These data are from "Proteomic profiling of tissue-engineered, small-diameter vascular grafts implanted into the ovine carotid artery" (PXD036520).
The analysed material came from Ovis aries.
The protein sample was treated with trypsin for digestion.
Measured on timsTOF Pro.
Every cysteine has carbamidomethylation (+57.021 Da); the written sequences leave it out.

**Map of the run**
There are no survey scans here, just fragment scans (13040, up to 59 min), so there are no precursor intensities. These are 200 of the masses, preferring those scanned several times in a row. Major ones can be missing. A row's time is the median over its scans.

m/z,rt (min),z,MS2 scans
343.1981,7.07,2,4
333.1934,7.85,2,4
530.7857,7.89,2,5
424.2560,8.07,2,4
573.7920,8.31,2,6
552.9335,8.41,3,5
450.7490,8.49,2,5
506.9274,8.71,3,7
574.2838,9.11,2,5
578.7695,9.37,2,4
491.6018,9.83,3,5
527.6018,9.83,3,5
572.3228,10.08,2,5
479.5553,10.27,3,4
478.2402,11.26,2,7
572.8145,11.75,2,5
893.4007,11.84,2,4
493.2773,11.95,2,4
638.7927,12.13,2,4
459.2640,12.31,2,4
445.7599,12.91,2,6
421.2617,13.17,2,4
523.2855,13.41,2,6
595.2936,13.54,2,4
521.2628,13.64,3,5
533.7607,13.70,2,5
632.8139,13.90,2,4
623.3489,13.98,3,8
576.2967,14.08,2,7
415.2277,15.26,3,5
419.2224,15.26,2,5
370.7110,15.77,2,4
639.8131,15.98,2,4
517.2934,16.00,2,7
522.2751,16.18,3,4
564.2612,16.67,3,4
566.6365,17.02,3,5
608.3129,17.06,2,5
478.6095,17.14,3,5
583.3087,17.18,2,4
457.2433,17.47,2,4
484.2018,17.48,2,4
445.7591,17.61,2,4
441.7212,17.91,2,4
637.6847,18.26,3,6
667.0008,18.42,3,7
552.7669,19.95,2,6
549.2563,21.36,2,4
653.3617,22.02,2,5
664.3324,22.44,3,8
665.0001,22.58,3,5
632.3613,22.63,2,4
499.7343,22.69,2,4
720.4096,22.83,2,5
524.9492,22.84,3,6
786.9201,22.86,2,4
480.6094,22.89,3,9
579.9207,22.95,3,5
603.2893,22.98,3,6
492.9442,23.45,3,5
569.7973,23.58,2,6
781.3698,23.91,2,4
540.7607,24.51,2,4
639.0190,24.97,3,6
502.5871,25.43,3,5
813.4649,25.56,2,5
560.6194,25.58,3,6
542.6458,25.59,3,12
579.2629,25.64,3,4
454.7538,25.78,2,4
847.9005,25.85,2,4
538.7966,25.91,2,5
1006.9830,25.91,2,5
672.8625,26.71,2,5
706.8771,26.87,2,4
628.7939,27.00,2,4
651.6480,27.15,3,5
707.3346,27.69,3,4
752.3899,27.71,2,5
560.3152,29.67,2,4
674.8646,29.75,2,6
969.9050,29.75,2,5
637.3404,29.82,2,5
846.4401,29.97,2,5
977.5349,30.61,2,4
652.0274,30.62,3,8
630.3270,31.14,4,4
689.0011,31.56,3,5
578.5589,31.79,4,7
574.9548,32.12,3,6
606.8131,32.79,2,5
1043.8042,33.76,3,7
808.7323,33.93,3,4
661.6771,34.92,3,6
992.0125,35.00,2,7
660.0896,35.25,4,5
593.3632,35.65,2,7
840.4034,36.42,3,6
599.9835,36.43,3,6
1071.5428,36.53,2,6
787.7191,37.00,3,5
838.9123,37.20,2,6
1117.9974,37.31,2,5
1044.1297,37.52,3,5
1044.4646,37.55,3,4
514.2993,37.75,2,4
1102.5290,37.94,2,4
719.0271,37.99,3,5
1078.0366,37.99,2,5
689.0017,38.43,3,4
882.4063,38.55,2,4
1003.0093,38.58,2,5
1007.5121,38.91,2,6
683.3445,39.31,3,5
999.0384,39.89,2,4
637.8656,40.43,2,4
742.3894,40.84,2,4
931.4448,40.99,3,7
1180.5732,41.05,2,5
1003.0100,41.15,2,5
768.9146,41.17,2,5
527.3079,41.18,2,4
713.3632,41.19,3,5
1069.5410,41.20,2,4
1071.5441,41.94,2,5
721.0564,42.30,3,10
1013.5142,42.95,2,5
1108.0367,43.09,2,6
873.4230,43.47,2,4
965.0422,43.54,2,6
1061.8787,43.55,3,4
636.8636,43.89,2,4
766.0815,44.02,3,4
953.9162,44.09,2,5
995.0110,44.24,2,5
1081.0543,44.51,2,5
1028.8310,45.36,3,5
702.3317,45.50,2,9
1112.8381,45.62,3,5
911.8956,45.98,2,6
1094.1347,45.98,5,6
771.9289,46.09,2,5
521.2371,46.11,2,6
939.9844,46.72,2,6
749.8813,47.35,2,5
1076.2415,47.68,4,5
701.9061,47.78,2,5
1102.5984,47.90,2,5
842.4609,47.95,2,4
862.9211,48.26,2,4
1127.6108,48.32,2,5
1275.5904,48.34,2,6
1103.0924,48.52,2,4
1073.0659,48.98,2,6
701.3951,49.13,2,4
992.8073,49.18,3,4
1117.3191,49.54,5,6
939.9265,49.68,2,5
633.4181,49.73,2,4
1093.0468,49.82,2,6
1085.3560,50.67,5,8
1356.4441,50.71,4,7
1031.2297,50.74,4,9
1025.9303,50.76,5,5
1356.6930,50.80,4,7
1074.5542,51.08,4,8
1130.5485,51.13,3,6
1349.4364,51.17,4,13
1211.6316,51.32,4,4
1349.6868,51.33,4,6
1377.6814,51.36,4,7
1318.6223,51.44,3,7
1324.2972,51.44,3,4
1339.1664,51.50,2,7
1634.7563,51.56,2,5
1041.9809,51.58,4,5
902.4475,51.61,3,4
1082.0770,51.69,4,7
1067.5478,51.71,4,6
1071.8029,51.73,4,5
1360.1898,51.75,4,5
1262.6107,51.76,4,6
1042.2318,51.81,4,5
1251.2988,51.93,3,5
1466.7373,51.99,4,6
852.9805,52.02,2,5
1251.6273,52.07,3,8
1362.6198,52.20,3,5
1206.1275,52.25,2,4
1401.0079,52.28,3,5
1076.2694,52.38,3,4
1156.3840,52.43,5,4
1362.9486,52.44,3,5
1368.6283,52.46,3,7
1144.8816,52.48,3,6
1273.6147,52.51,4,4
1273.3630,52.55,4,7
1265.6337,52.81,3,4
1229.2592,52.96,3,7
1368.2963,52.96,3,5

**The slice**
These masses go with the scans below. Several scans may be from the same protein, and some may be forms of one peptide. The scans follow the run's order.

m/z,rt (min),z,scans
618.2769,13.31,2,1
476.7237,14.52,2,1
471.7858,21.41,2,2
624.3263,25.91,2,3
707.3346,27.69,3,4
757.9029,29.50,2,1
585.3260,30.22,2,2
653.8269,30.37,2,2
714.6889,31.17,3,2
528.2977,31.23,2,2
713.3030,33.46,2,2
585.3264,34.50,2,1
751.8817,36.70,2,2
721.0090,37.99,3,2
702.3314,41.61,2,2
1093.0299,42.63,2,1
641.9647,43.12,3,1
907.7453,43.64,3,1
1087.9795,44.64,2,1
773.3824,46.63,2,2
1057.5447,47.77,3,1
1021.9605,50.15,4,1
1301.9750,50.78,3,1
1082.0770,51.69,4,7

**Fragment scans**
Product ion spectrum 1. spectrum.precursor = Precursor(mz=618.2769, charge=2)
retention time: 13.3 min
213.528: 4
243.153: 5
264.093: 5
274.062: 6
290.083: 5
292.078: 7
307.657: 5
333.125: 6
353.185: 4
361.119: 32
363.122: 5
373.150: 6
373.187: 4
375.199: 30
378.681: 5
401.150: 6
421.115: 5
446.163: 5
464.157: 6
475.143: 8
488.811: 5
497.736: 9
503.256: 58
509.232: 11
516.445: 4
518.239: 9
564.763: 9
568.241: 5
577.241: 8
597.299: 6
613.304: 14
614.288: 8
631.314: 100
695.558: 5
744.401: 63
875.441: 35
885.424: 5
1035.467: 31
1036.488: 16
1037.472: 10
Fragment ions: 631.314 [y5]; 744.401 [y6]; 503.256 [y4]; 875.441 [y7]; 361.119 [b3]; 1035.467 [y8]; 375.199 [y3]; 613.304 [y5-18]; 509.232 [y8-18^2+]; 518.239 [y8^2+]; 614.288 [y5-17]; 292.078 [int(CM)]; 333.125 [a3]
Match: AECMLQQAER [99%]
Source protein: Uncharacterized protein (JEQ12_002032, A0A6P3TK65)

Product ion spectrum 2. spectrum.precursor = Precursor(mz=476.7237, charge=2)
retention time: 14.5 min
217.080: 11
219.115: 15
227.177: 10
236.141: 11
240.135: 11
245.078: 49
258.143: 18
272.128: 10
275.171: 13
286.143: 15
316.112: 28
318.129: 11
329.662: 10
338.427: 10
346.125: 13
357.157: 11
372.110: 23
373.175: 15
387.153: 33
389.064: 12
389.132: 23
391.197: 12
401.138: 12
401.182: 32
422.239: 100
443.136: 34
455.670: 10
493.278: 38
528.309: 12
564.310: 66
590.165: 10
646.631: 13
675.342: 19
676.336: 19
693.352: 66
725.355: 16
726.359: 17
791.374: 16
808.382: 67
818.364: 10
Fragment ions: 422.239 [y3]; 808.382 [y7]; 693.352 [y6]; 564.310 [y5]; 245.078 [int(DE)]; 493.278 [y4]; 387.153 [int(DEAA)]; 316.112 [int(DEA)]; 389.132 [b3]; 675.342 [y6-18]; 676.336 [y6-17]; 258.143 [y2-17]; 275.171 [y2]; 217.080 [int(DE-28)]
Match: [+43.0058]-TDEAAFQK [90%]
Source protein: Protein S100 (JEQ12_000901, A0A6P3DZN7)

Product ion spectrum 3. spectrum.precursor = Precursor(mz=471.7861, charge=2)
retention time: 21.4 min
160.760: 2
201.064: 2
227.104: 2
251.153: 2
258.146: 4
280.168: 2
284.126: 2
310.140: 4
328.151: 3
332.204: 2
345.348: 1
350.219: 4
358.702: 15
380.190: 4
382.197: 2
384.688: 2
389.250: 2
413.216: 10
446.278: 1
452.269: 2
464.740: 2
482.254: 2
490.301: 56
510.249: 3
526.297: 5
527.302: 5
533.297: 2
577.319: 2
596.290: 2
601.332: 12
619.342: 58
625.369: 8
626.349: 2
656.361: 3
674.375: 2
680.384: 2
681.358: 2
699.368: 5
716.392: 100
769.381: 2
Fragment ions: 716.392 [y6]; 619.342 [y5]; 490.301 [y4]; 358.702 [y6^2+]; 601.332 [y5-18]; 699.368 [y6-17]; 310.140 [int(PET-18)]; 328.151 [int(PET)]; 389.250 [y3]; 227.104 [int(PE)]
Match: LIPETLTR [99%]
Source protein: Uncharacterized protein (LOC101116892, A0AC11BCX1)

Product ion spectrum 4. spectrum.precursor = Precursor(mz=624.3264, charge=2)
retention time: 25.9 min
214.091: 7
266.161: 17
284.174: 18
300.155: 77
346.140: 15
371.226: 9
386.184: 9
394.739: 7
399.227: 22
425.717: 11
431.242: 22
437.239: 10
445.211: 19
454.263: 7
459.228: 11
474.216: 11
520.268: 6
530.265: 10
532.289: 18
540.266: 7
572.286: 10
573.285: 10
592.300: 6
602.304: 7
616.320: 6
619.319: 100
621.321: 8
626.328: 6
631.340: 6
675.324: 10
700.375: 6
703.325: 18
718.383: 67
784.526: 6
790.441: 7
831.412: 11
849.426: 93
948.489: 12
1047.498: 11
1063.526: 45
Fragment ions: 619.319 [y5]; 849.426 [y7]; 300.155 [b3]; 718.383 [y6]; 1063.526 [y9]; 399.227 [b4]; 431.242 [y3]; 445.211 [int(DVMV)]; 532.289 [y4]; 284.174 [y2]; 266.161 [y2-18]; 948.489 [y8]; 831.412 [y7-18]; 459.228 [int(LDVM)]; 530.265 [b5]; 386.184 [int(TFH)]; 602.304 [y5-17]; 700.375 [y6-18]
Match: ALDVMVSTFHK [99%]
Source protein: Protein S100 (JEQ12_000901, A0A6P3DZN7)

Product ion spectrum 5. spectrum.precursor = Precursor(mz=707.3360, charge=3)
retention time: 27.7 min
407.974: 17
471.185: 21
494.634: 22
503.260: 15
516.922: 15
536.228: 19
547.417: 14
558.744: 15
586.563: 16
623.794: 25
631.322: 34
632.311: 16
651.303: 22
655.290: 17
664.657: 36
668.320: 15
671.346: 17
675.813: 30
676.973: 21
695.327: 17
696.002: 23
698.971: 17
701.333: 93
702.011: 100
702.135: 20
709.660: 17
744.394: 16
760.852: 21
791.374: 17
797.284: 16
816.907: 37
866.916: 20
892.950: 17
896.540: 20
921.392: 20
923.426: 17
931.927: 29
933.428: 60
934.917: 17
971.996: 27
Relative to scan 1, the neutral mass is about 884.45 Da heavier. Recurring here: that scan's y4, y5 and y6.
Fragment ions: 701.333 [p-18^3+]; 816.907 [y13^2+]; 631.322 [y5]; 931.927 [y15^2+]; 923.426 [y15-17^2+]; 744.394 [y6]; 503.260 [y4]
Match: EKDDIQRAECMLQQAER [90%]
Source protein: Uncharacterized protein (JEQ12_002032, A0A6P3TK65)

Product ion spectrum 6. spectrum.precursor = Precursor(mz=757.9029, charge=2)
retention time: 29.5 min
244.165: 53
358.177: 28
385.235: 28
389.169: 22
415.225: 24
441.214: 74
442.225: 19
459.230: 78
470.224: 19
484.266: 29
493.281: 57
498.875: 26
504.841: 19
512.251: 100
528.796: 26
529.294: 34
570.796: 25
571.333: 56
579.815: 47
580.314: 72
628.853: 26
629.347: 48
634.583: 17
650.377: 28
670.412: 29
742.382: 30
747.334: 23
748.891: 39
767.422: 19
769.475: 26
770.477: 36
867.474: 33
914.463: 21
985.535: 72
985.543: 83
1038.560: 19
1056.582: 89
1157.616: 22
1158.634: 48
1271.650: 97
Fragment ions: 512.251 [b5-18]; 1271.650 [b12]; 1056.582 [y10]; 985.543 [y9]; 459.230 [b4]; 441.214 [b4-18]; 493.281 [y9^2+]; 571.333 [y5]; 244.165 [y2]; 748.891 [p-18^2+]; 529.294 [y10^2+ M+1]; 867.474 [y8-17]; 670.412 [y6]; 484.266 [y9-18^2+]; 385.235 [y7^2+]; 358.177 [b3]; 528.796 [y10^2+]; 769.475 [y7]; 628.853 [y12^2+]; 570.796 [b11-17^2+]; 415.225 [y4]; 389.169 [int(TATD)]; 1157.616 [b11]; 1038.560 [y10-18]
Match: [-17.0265]-QFVTATDVVRGNPK [99%]
Source protein: Uncharacterized protein (JEQ12_002032, A0A6P3TK65)

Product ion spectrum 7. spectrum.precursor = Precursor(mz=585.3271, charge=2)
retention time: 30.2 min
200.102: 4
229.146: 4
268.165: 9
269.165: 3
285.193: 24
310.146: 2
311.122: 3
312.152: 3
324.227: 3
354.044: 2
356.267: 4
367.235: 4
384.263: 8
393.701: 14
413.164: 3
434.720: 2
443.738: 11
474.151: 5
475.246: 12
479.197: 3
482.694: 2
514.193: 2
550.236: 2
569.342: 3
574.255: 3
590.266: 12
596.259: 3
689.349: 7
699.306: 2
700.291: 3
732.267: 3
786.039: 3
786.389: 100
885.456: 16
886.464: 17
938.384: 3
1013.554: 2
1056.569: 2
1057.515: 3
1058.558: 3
Fragment ions: 786.389 [y6]; 285.193 [b2]; 886.464 [y7 M+1]; 885.456 [y7]; 393.701 [y6^2+]; 475.246 [y3]; 590.266 [y4]; 268.165 [b2-17]; 384.263 [b3]; 689.349 [y5]; 356.267 [a3]; 367.235 [b3-17]; 434.720 [y7-17^2+]; 1056.569 [y8]
Match: IK[+43.0058]VPVDWNR [60%]; alternatively [+43.0058]-IKVPVDWNR [25%]
Positional isomers that this scan does not fully resolve.
Source protein: Uncharacterized protein (JEQ12_002032, A0A6P3TK65)

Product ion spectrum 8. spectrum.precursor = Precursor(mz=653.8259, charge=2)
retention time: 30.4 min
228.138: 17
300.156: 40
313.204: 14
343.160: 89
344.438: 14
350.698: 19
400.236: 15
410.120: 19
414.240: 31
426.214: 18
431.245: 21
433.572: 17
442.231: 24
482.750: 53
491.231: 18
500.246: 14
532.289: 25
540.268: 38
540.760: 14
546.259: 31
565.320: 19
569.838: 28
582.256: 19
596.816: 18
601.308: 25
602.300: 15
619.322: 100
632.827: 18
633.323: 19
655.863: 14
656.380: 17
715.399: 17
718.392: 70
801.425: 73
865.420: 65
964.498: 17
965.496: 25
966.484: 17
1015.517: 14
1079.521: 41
Relative to scan 4, the neutral mass is about 59.00 Da heavier. Shared peaks include that scan's y3, y4, y5 and y6.
Fragment ions: 619.322 [y5]; 343.160 [b3]; 801.425 [y7-64]; 718.392 [y6]; 865.420 [y7]; 482.750 [y8^2+]; 1079.521 [y9]; 540.268 [y9^2+]; 601.308 [y5-18]; 532.289 [y4]; 442.231 [b4]; 431.245 [y3]; 350.698 [y6-18^2+]; 596.816 [y10^2+]; 964.498 [y8]; 228.138 [b2]; 602.300 [y5-17]
Match: [+43.0058]-ALDVM[+15.9949]VSTFHK [85%]; alternatively something unlisted [15%]
Source protein: Protein S100 (JEQ12_000901, A0A6P3DZN7)

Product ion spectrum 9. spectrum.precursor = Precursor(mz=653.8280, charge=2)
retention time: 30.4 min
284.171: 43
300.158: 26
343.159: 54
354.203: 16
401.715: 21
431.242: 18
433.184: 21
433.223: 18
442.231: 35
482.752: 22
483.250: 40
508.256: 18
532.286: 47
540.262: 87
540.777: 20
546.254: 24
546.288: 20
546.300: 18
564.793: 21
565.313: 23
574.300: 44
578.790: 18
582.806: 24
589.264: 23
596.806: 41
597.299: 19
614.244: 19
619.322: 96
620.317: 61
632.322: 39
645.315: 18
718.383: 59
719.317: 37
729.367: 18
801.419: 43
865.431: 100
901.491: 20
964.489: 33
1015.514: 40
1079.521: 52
The same precursor as scan 8 and at about the same time. Recurring here: that scan's y5, y6, y7, y8, y8^2+, y9, y9^2+ and y10^2+.
Fragment ions: 865.431 [y7]; 619.322 [y5]; 540.262 [y9^2+]; 718.383 [y6]; 343.159 [b3]; 1079.521 [y9]; 532.286 [y4]; 284.171 [y2]; 596.806 [y10^2+]; 442.231 [b4]; 964.489 [y8]; 589.264 [b5]; 482.752 [y8^2+]; 431.242 [y3]; 433.223 [y7^2+]; 645.315 [p-17^2+]
Match: [+43.0058]-ALDVM[+15.9949]VSTFHK [90%]
Source protein: Protein S100 (JEQ12_000901, A0A6P3DZN7)

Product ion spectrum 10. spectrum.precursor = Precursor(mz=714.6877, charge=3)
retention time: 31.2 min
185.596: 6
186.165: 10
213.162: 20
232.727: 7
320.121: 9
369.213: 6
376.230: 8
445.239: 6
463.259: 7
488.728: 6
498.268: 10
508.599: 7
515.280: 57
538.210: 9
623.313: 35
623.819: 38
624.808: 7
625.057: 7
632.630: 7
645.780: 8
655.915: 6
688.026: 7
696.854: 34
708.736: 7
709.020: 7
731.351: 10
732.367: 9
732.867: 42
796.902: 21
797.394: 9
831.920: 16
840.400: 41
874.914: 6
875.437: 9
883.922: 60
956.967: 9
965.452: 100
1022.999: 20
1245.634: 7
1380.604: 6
Fragment ions: 965.452 [y17^2+]; 883.922 [y16^2+]; 515.280 [y5]; 840.400 [y15^2+]; 623.819 [y11^2+ M+1]; 623.313 [y11^2+]; 696.854 [y12^2+]; 796.902 [y14^2+]; 213.162 [b2]; 731.351 [int(PTNFRD)]; 732.367 [y13^2+]; 376.230 [b3]; 463.259 [b4]; 709.020 [p-17^3+]; 1245.634 [y11]; 445.239 [b4-18]; 874.914 [y16-18^2+]
Match: VLYSSEAFPTNFRDPEAAK [90%]
Source protein: Uncharacterized protein (LOC101116892, A0AC11BCX1)

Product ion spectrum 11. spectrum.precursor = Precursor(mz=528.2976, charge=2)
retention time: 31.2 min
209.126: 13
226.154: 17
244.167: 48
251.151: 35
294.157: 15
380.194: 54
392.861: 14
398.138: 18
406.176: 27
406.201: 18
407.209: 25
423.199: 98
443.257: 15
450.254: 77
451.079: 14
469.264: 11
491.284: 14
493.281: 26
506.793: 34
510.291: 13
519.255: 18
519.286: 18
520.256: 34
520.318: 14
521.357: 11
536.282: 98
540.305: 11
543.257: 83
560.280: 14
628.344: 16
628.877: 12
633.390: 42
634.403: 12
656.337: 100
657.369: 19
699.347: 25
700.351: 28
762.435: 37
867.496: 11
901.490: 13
Fragment ions: 423.199 [b3]; 536.282 [b4]; 543.257 [int(HELY)]; 450.254 [y7^2+]; 380.194 [int(HEL)]; 244.167 [y2]; 633.390 [y5]; 762.435 [y6]; 699.347 [b5]; 406.201 [int(ELY)]; 519.286 [p-18^2+]; 226.154 [y2-18]; 294.157 [b2]; 520.318 [y4]
Match: [+43.0058]-IHELYLPK [90%]
Source protein: Uncharacterized protein (LOC101116892, A0AC11BCX1)

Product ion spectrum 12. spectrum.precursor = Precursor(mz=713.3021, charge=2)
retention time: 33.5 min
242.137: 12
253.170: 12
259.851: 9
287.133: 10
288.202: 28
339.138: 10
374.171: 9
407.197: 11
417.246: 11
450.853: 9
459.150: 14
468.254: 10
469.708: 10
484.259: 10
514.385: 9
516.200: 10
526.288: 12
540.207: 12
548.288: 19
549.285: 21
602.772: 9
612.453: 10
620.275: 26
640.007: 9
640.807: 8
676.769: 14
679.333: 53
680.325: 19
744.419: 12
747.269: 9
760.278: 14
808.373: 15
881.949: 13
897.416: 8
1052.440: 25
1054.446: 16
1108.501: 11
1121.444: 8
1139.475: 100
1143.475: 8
Fragment ions: 1139.475 [y9]; 679.333 [y5]; 288.202 [y2]; 1052.440 [y8]; 548.288 [y4]; 808.373 [y6]; 417.246 [y3]; 287.133 [b3]; 747.269 [b7]; 374.171 [b4]; 1121.444 [y9-18]
Match: [+43.0058]-GSVSDEEMMELR [85%]; alternatively something unlisted [15%]
Source protein: Uncharacterized protein (JEQ12_002032, A0A6P3TK65)

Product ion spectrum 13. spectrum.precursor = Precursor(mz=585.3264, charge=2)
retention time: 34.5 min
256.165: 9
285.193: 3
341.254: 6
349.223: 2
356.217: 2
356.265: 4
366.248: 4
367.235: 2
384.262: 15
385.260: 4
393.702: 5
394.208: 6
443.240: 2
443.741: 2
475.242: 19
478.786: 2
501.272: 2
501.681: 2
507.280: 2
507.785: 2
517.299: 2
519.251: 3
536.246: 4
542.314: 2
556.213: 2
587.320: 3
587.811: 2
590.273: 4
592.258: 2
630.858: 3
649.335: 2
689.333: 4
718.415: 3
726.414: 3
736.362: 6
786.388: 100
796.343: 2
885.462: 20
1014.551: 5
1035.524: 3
Fragment ions: 786.388 [y6]; 885.462 [y7]; 475.242 [y3]; 384.262 [b3]; 393.702 [y6^2+]; 590.273 [y4]; 689.333 [y5]; 366.248 [b3-18]; 356.265 [a3]; 285.193 [b2]; 443.741 [y7^2+ M+1]; 507.785 [y8^2+ M+1]; 443.240 [y7^2+]; 367.235 [b3-17]; 507.280 [y8^2+]
Match: [+43.0058]-IKVPVDWNR [85%]; alternatively something unlisted [15%]
Source protein: Uncharacterized protein (JEQ12_002032, A0A6P3TK65)

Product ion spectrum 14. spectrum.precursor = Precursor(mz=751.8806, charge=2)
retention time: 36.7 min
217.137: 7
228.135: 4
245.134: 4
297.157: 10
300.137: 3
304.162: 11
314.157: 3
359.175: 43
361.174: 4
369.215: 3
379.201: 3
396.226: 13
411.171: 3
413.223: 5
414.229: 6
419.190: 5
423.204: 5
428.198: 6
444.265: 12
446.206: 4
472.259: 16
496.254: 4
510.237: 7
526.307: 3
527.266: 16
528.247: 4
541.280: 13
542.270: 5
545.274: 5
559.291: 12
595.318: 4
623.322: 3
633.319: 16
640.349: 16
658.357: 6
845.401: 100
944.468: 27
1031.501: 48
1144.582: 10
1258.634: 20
Fragment ions: 845.401 [y7]; 1031.501 [y9]; 359.175 [b3]; 944.468 [y8]; 1258.634 [y11]; 633.319 [y5]; 472.259 [b4]; 640.349 [b6-18]; 541.280 [b5-18]; 559.291 [b5]; 444.265 [a4]; 304.162 [y2]; 1144.582 [y10]; 217.137 [a2]; 658.357 [b6]; 419.190 [y3]; 423.204 [y7^2+]; 542.270 [b5-17]; 245.134 [b2]; 228.135 [int(IN)]
Match: MINLSVPDTIDER [99%]
Source protein: Uncharacterized protein (JEQ12_002032, A0A6P3TK65)

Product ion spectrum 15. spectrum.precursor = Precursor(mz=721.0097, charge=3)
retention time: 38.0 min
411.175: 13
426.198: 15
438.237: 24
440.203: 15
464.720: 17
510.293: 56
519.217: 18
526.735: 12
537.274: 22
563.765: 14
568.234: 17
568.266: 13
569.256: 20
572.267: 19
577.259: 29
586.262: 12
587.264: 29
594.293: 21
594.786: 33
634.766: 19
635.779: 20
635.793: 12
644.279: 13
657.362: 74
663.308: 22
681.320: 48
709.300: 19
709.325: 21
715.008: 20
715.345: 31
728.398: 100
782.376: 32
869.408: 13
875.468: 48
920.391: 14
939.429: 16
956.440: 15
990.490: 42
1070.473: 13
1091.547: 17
Fragment ions: 728.398 [y6]; 657.362 [y5]; 510.293 [y4]; 681.320 [b6]; 875.468 [y7]; 990.490 [y8]; 594.786 [y10-17^2+]; 782.376 [b7]; 715.345 [p-17^3+]; 577.259 [b11-18^2+]; 438.237 [y7^2+]; 537.274 [y9-18^2+]; 663.308 [b6-18]; 594.293 [y10-18^2+]; 715.008 [p-18^3+]; 634.766 [b12-18^2+]; 568.234 [b5]; 1091.547 [y9]; 426.198 [b8-18^2+]; 956.440 [b9]; 1070.473 [b10]; 869.408 [b8]; 526.735 [b10-18^2+]; 586.262 [b11^2+]
Match: VDDHTLTSSNTDFAFSLYK [99%]
Source protein: a variant or close relative of Uncharacterized protein (LOC101116892, A0AC11BCX1)

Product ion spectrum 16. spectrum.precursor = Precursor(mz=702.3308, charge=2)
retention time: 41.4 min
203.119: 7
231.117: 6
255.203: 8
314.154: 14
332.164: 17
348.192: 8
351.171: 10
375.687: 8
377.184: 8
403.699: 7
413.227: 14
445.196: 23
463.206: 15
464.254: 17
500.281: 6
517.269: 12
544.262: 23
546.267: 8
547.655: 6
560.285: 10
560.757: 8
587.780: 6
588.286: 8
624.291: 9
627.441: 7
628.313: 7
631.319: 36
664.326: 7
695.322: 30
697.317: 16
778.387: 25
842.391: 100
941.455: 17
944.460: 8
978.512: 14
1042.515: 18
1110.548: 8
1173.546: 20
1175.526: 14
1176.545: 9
Fragment ions: 842.391 [y7]; 695.322 [y6]; 445.196 [b4-18]; 544.262 [b5-18]; 1173.546 [y10]; 1042.515 [y9]; 464.254 [y4]; 332.164 [int(VMT)]; 941.455 [y8]; 463.206 [b4]; 978.512 [y9-64]; 314.154 [int(VMT-18)]; 560.285 [y5-64]; 351.171 [y3]; 624.291 [y5]; 348.192 [int(TVF)]; 203.119 [a2]; 231.117 [b2]
Match: MVMTVFACLM[+15.9949]GK [99%]
Source protein: Uncharacterized protein (JEQ12_002032, A0A6P3TK65)

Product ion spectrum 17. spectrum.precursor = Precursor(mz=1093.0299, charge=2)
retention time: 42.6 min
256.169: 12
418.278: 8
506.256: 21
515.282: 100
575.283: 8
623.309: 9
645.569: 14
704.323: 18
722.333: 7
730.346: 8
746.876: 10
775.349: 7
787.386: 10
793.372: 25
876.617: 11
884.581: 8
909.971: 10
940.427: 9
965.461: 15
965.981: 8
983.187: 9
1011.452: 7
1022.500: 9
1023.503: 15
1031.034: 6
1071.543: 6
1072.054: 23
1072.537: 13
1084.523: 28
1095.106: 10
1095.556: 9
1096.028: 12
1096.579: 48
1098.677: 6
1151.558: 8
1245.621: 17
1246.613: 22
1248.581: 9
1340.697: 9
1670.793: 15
Fragment ions: 515.282 [y5]; 1084.523 [p-17^2+]; 793.372 [b7]; 506.256 [b4]; 704.323 [b6-18]; 1245.621 [y11]; 965.461 [y17^2+]; 1670.793 [b14]; 256.169 [b2]; 623.309 [y11^2+]; 940.427 [b8]; 575.283 [b5-18]; 1011.452 [b18-17^2+]; 722.333 [b6]; 775.349 [b7-18]
Match: [+43.0058]-VLYSSEAFPTNFRDPEAAK [40%]; alternatively something unlisted [60%]
Source protein: Uncharacterized protein (LOC101116892, A0AC11BCX1), if the peptide is right

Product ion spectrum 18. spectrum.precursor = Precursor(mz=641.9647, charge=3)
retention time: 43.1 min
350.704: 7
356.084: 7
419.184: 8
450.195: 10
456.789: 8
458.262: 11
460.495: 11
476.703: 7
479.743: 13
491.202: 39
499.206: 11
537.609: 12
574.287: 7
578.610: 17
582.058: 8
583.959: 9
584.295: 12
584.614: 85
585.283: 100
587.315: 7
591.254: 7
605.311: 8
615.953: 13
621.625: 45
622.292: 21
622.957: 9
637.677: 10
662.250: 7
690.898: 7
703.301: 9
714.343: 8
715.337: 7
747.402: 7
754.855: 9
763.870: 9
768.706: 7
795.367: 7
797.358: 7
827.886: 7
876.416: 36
Fragment ions: none
Match: not identified

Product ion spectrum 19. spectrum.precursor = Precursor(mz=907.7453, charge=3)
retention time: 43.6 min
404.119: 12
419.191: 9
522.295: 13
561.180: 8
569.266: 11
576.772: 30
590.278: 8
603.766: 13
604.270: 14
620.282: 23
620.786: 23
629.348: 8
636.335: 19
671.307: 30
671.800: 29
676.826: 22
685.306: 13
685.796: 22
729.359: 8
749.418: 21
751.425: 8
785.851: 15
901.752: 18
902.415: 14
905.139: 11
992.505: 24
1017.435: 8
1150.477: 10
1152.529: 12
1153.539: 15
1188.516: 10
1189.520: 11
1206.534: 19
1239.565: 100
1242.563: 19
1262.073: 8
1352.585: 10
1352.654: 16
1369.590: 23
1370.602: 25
Fragment ions: 1239.565 [y10]; 576.772 [y9^2+]; 1370.602 [b13 M+1]; 992.505 [y8]; 620.786 [y10^2+ M+1]; 620.282 [y10^2+]; 1369.590 [b13]; 676.826 [y11^2+]; 749.418 [y6]; 1206.534 [b12]; 636.335 [y5]; 901.752 [p-18^3+]; 1352.654 [y11]; 1153.539 [y9 M+1]; 604.270 [b12^2+ M+1]; 603.766 [b12^2+]; 685.306 [b13^2+]; 522.295 [y4]; 1152.529 [y9]; 1189.520 [b12-18 M+1]; 1188.516 [b12-18]; 419.191 [b4]
Match: EAFAKVDTDGN[+0.9840]GYISCNELNDLFK [65%]; alternatively something unlisted [35%]
Source protein: Uncharacterized protein (JEQ12_002032, A0A6P3TK65), if the peptide is right

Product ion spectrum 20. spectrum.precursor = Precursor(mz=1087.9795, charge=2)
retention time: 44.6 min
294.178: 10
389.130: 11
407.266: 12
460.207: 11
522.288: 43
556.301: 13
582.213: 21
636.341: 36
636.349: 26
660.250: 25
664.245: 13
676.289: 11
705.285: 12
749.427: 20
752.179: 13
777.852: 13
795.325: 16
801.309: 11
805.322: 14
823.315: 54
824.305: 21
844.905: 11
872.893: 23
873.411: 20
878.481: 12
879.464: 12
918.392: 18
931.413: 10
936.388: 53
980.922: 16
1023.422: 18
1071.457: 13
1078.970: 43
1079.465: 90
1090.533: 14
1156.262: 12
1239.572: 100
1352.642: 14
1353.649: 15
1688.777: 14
Fragment ions: 1239.572 [y10]; 1079.465 [p-17^2+]; 823.315 [b8]; 936.388 [b9]; 1078.970 [p-18^2+]; 522.288 [y4]; 636.341 [y5]; 660.250 [b7]; 872.893 [y15^2+]; 749.427 [y6]; 1023.422 [b10]; 918.392 [b9-18]; 980.922 [y17^2+]; 1353.649 [y11 M+1]; 1352.642 [y11]; 777.852 [y13-18^2+]; 407.266 [y3]; 389.130 [int(DTDG)]; 294.178 [y2]
Match: VDTDGN[+0.9840]GYISCNELNDLFK [90%]
Source protein: Uncharacterized protein (JEQ12_002032, A0A6P3TK65)

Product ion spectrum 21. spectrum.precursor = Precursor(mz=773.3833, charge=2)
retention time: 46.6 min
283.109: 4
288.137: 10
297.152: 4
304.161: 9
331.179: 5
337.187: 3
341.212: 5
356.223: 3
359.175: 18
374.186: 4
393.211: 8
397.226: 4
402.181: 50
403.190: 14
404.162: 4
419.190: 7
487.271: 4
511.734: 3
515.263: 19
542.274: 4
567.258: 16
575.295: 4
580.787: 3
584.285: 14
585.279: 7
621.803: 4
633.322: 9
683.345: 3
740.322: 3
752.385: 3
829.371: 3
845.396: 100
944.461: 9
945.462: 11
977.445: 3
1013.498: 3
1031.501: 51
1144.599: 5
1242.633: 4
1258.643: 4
Compared with scan 14, this peptide measures about 43.01 Da heavier. Shared peaks include scan 14's y2, y3, y5, y7, y8, y9, y10 and y11. Moved by the same mass: that scan's b2 to 288.137, b3 to 402.181, b4 to 515.263.
Fragment ions: 845.396 [y7]; 1031.501 [y9]; 402.181 [b3]; 515.263 [b4]; 584.285 [b5-18]; 288.137 [b2]; 633.322 [y5]; 944.461 [y8]; 304.161 [y2]; 419.190 [y3]; 585.279 [b5-17]; 1144.599 [y10]; 487.271 [a4]; 1258.643 [y11]; 374.186 [a3]; 1013.498 [y9-18]; 683.345 [b6-18]
Match: [+43.0058]-MINLSVPDTIDER [90%]
Source protein: Uncharacterized protein (JEQ12_002032, A0A6P3TK65)

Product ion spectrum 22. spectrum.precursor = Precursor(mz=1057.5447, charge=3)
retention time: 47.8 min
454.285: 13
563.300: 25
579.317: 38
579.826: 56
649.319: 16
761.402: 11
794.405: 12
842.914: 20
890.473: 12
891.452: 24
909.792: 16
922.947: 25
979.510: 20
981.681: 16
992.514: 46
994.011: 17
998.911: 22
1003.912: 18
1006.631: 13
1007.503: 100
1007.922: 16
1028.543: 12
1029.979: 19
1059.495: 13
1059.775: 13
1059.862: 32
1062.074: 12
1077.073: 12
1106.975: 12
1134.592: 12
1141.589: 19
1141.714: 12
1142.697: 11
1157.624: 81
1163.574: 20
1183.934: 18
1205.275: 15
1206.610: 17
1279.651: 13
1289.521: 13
Fragment ions: 1007.503 [b18^2+]; 1157.624 [y11]; 579.317 [y11^2+]; 563.300 [y5]; 979.510 [y27^3+]; 1077.073 [y21^2+]; 890.473 [y8]; 761.402 [b6]
Match: AYYHLLEQVAPKGDEEGIPAVVIDMSGLR [60%]; alternatively something unlisted [40%]
Source protein: Uncharacterized protein (JEQ12_002032, A0A6P3TK65), if the peptide is right

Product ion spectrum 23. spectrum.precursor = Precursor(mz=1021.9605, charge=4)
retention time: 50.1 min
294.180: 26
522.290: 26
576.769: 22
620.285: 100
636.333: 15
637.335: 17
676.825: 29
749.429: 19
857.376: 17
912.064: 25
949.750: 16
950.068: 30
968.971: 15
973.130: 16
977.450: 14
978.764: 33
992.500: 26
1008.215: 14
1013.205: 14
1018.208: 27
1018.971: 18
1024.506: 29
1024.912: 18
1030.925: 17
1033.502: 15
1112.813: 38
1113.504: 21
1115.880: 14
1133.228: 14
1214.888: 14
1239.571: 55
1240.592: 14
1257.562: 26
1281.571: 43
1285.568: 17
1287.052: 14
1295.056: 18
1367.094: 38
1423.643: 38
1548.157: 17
Relative to scan 20, this peptide measures about 1909.87 Da heavier. Shared peaks include scan 20's y2, y4, y5, y6 and y10.
Fragment ions: 620.285 [y10^2+]; 1239.571 [y10]; 1367.094 [b25^2+]; 1112.813 [b30^3+]; 1423.643 [b26^2+]; 676.825 [y11^2+]; 294.180 [y2]; 522.290 [y4]; 992.500 [y8]; 576.769 [y9^2+]; 1113.504 [b20^2+]; 749.429 [y6]; 1285.568 [b24^2+]; 857.376 [b24^3+]; 636.333 [y5]
Match: GSVSDEEMMELREAFAKVDTDGN[+0.9840]GYISCNELNDLFK [70%]; alternatively something unlisted [30%]
Source protein: Uncharacterized protein (JEQ12_002032, A0A6P3TK65), if the peptide is right

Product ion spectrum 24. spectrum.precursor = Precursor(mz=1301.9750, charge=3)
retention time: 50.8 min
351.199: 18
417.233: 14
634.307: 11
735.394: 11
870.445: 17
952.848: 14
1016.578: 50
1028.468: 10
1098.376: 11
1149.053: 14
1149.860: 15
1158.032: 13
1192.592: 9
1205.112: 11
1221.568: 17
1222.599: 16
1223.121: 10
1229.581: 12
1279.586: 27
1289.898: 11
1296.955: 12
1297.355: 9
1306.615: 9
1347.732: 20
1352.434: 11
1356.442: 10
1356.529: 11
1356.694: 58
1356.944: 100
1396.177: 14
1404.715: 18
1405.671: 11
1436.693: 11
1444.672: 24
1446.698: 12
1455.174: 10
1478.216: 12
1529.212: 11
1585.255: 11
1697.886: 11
Fragment ions: 1016.578 [y10]; 1444.672 [b25^2+]; 1347.732 [y13]; 351.199 [y3]; 1221.568 [b21^2+]; 1149.053 [b20-17^2+]; 1585.255 [b28^2+]; 735.394 [y7]; 1306.615 [b11-17]
Match: YLNQDYAALRDECLEAGALFQDPSFPALPSSLGFK [60%]; alternatively something unlisted [40%]
Source protein: Calpain-2 catalytic subunit (JEQ12_003585, A0A6P3CWW1), if the peptide is right

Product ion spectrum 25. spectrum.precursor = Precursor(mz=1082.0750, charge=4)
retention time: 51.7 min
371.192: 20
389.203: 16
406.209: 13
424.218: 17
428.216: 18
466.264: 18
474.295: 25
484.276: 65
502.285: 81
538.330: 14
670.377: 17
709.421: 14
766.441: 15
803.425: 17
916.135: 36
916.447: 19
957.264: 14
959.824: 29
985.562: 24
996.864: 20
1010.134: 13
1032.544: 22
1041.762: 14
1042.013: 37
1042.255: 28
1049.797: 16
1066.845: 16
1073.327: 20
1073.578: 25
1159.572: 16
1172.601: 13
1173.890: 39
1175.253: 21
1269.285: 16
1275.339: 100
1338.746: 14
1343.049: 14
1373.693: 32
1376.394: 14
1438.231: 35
Fragment ions: 1275.339 [y34^3+]; 502.285 [b5]; 484.276 [b5-18]; 916.135 [y24^3+]; 1373.693 [y24^2+]; 474.295 [a5]; 371.192 [b4-18]; 428.216 [int(DAIQ)]; 670.377 [y6-17]; 389.203 [b4]; 1338.746 [b13]
Match: ISTSLPVLDLIDAIQPGSINYDLLKTENLNEEEKLNNAK [60%]; alternatively something unlisted [40%]
Source protein: Uncharacterized protein (JEQ12_002032, A0A6P3TK65), if the peptide is right

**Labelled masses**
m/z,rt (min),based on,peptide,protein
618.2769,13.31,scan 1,AECMLQQAER,Uncharacterized protein (A0A6P3TK65)
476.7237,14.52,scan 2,[+43.0058]-TDEAAFQK,Protein S100 (A0A6P3DZN7)
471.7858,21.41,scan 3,LIPETLTR,Uncharacterized protein (A0AC11BCX1)
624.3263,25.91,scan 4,ALDVMVSTFHK,Protein S100 (A0A6P3DZN7)
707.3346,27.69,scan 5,EKDDIQRAECMLQQAER,Uncharacterized protein (A0A6P3TK65)
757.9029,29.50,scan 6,[-17.0265]-QFVTATDVVRGNPK,Uncharacterized protein (A0A6P3TK65)
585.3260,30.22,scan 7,IK[+43.0058]VPVDWNR (site uncertain),Uncharacterized protein (A0A6P3TK65)
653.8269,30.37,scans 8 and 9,[+43.0058]-ALDVM[+15.9949]VSTFHK,Protein S100 (A0A6P3DZN7)
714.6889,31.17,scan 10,VLYSSEAFPTNFRDPEAAK,Uncharacterized protein (A0AC11BCX1)
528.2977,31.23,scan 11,[+43.0058]-IHELYLPK,Uncharacterized protein (A0AC11BCX1)
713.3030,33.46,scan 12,[+43.0058]-GSVSDEEMMELR,Uncharacterized protein (A0A6P3TK65)
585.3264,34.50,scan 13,[+43.0058]-IKVPVDWNR,Uncharacterized protein (A0A6P3TK65)
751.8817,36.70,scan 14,MINLSVPDTIDER,Uncharacterized protein (A0A6P3TK65)
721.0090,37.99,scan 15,VDDHTLTSSNTDFAFSLYK,a variant or close relative of Uncharacterized protein (A0AC11BCX1)
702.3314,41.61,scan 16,MVMTVFACLM[+15.9949]GK,Uncharacterized protein (A0A6P3TK65)
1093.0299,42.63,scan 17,[+43.0058]-VLYSSEAFPTNFRDPEAAK (only a guess),"Uncharacterized protein (A0AC11BCX1), if the peptide is right"
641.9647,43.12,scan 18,not assigned,-
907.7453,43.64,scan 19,EAFAKVDTDGN[+0.9840]GYISCNELNDLFK (uncertain),"Uncharacterized protein (A0A6P3TK65), if the peptide is right"
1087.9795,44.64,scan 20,VDTDGN[+0.9840]GYISCNELNDLFK,Uncharacterized protein (A0A6P3TK65)
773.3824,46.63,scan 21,[+43.0058]-MINLSVPDTIDER,Uncharacterized protein (A0A6P3TK65)
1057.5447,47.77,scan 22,AYYHLLEQVAPKGDEEGIPAVVIDMSGLR (uncertain),"Uncharacterized protein (A0A6P3TK65), if the peptide is right"
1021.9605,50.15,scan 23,GSVSDEEMMELREAFAKVDTDGN[+0.9840]GYISCNELNDLFK (uncertain),"Uncharacterized protein (A0A6P3TK65), if the peptide is right"
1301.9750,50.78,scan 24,YLNQDYAALRDECLEAGALFQDPSFPALPSSLGFK (uncertain),"Calpain-2 catalytic subunit (A0A6P3CWW1), if the peptide is right"
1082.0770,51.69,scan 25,ISTSLPVLDLIDAIQPGSINYDLLKTENLNEEEKLNNAK (uncertain),"Uncharacterized protein (A0A6P3TK65), if the peptide is right"

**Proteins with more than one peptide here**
- Scans 1, 5, 6, 7, 12, 13, 14, 16, 20 and 21: 8 peptides of Uncharacterized protein (JEQ12_002032, A0A6P3TK65). These scans cover residues 4-15, 21-39, 166-178, 327-343, 348-361, 433-441 and 611-622 of its 627 residues. Scans 19, 22, 23 and 25 may belong here too.
- Scans 2, 4, 8 and 9: 2 peptides of Protein S100 (JEQ12_000901, A0A6P3DZN7). These scans cover residues 8-18 and 50-57 of its 101 residues.
- Scans 3, 10, 11 and 15: 4 peptides of Uncharacterized protein (LOC101116892, A0AC11BCX1) or of its close relatives. Scan 17 may belong here too.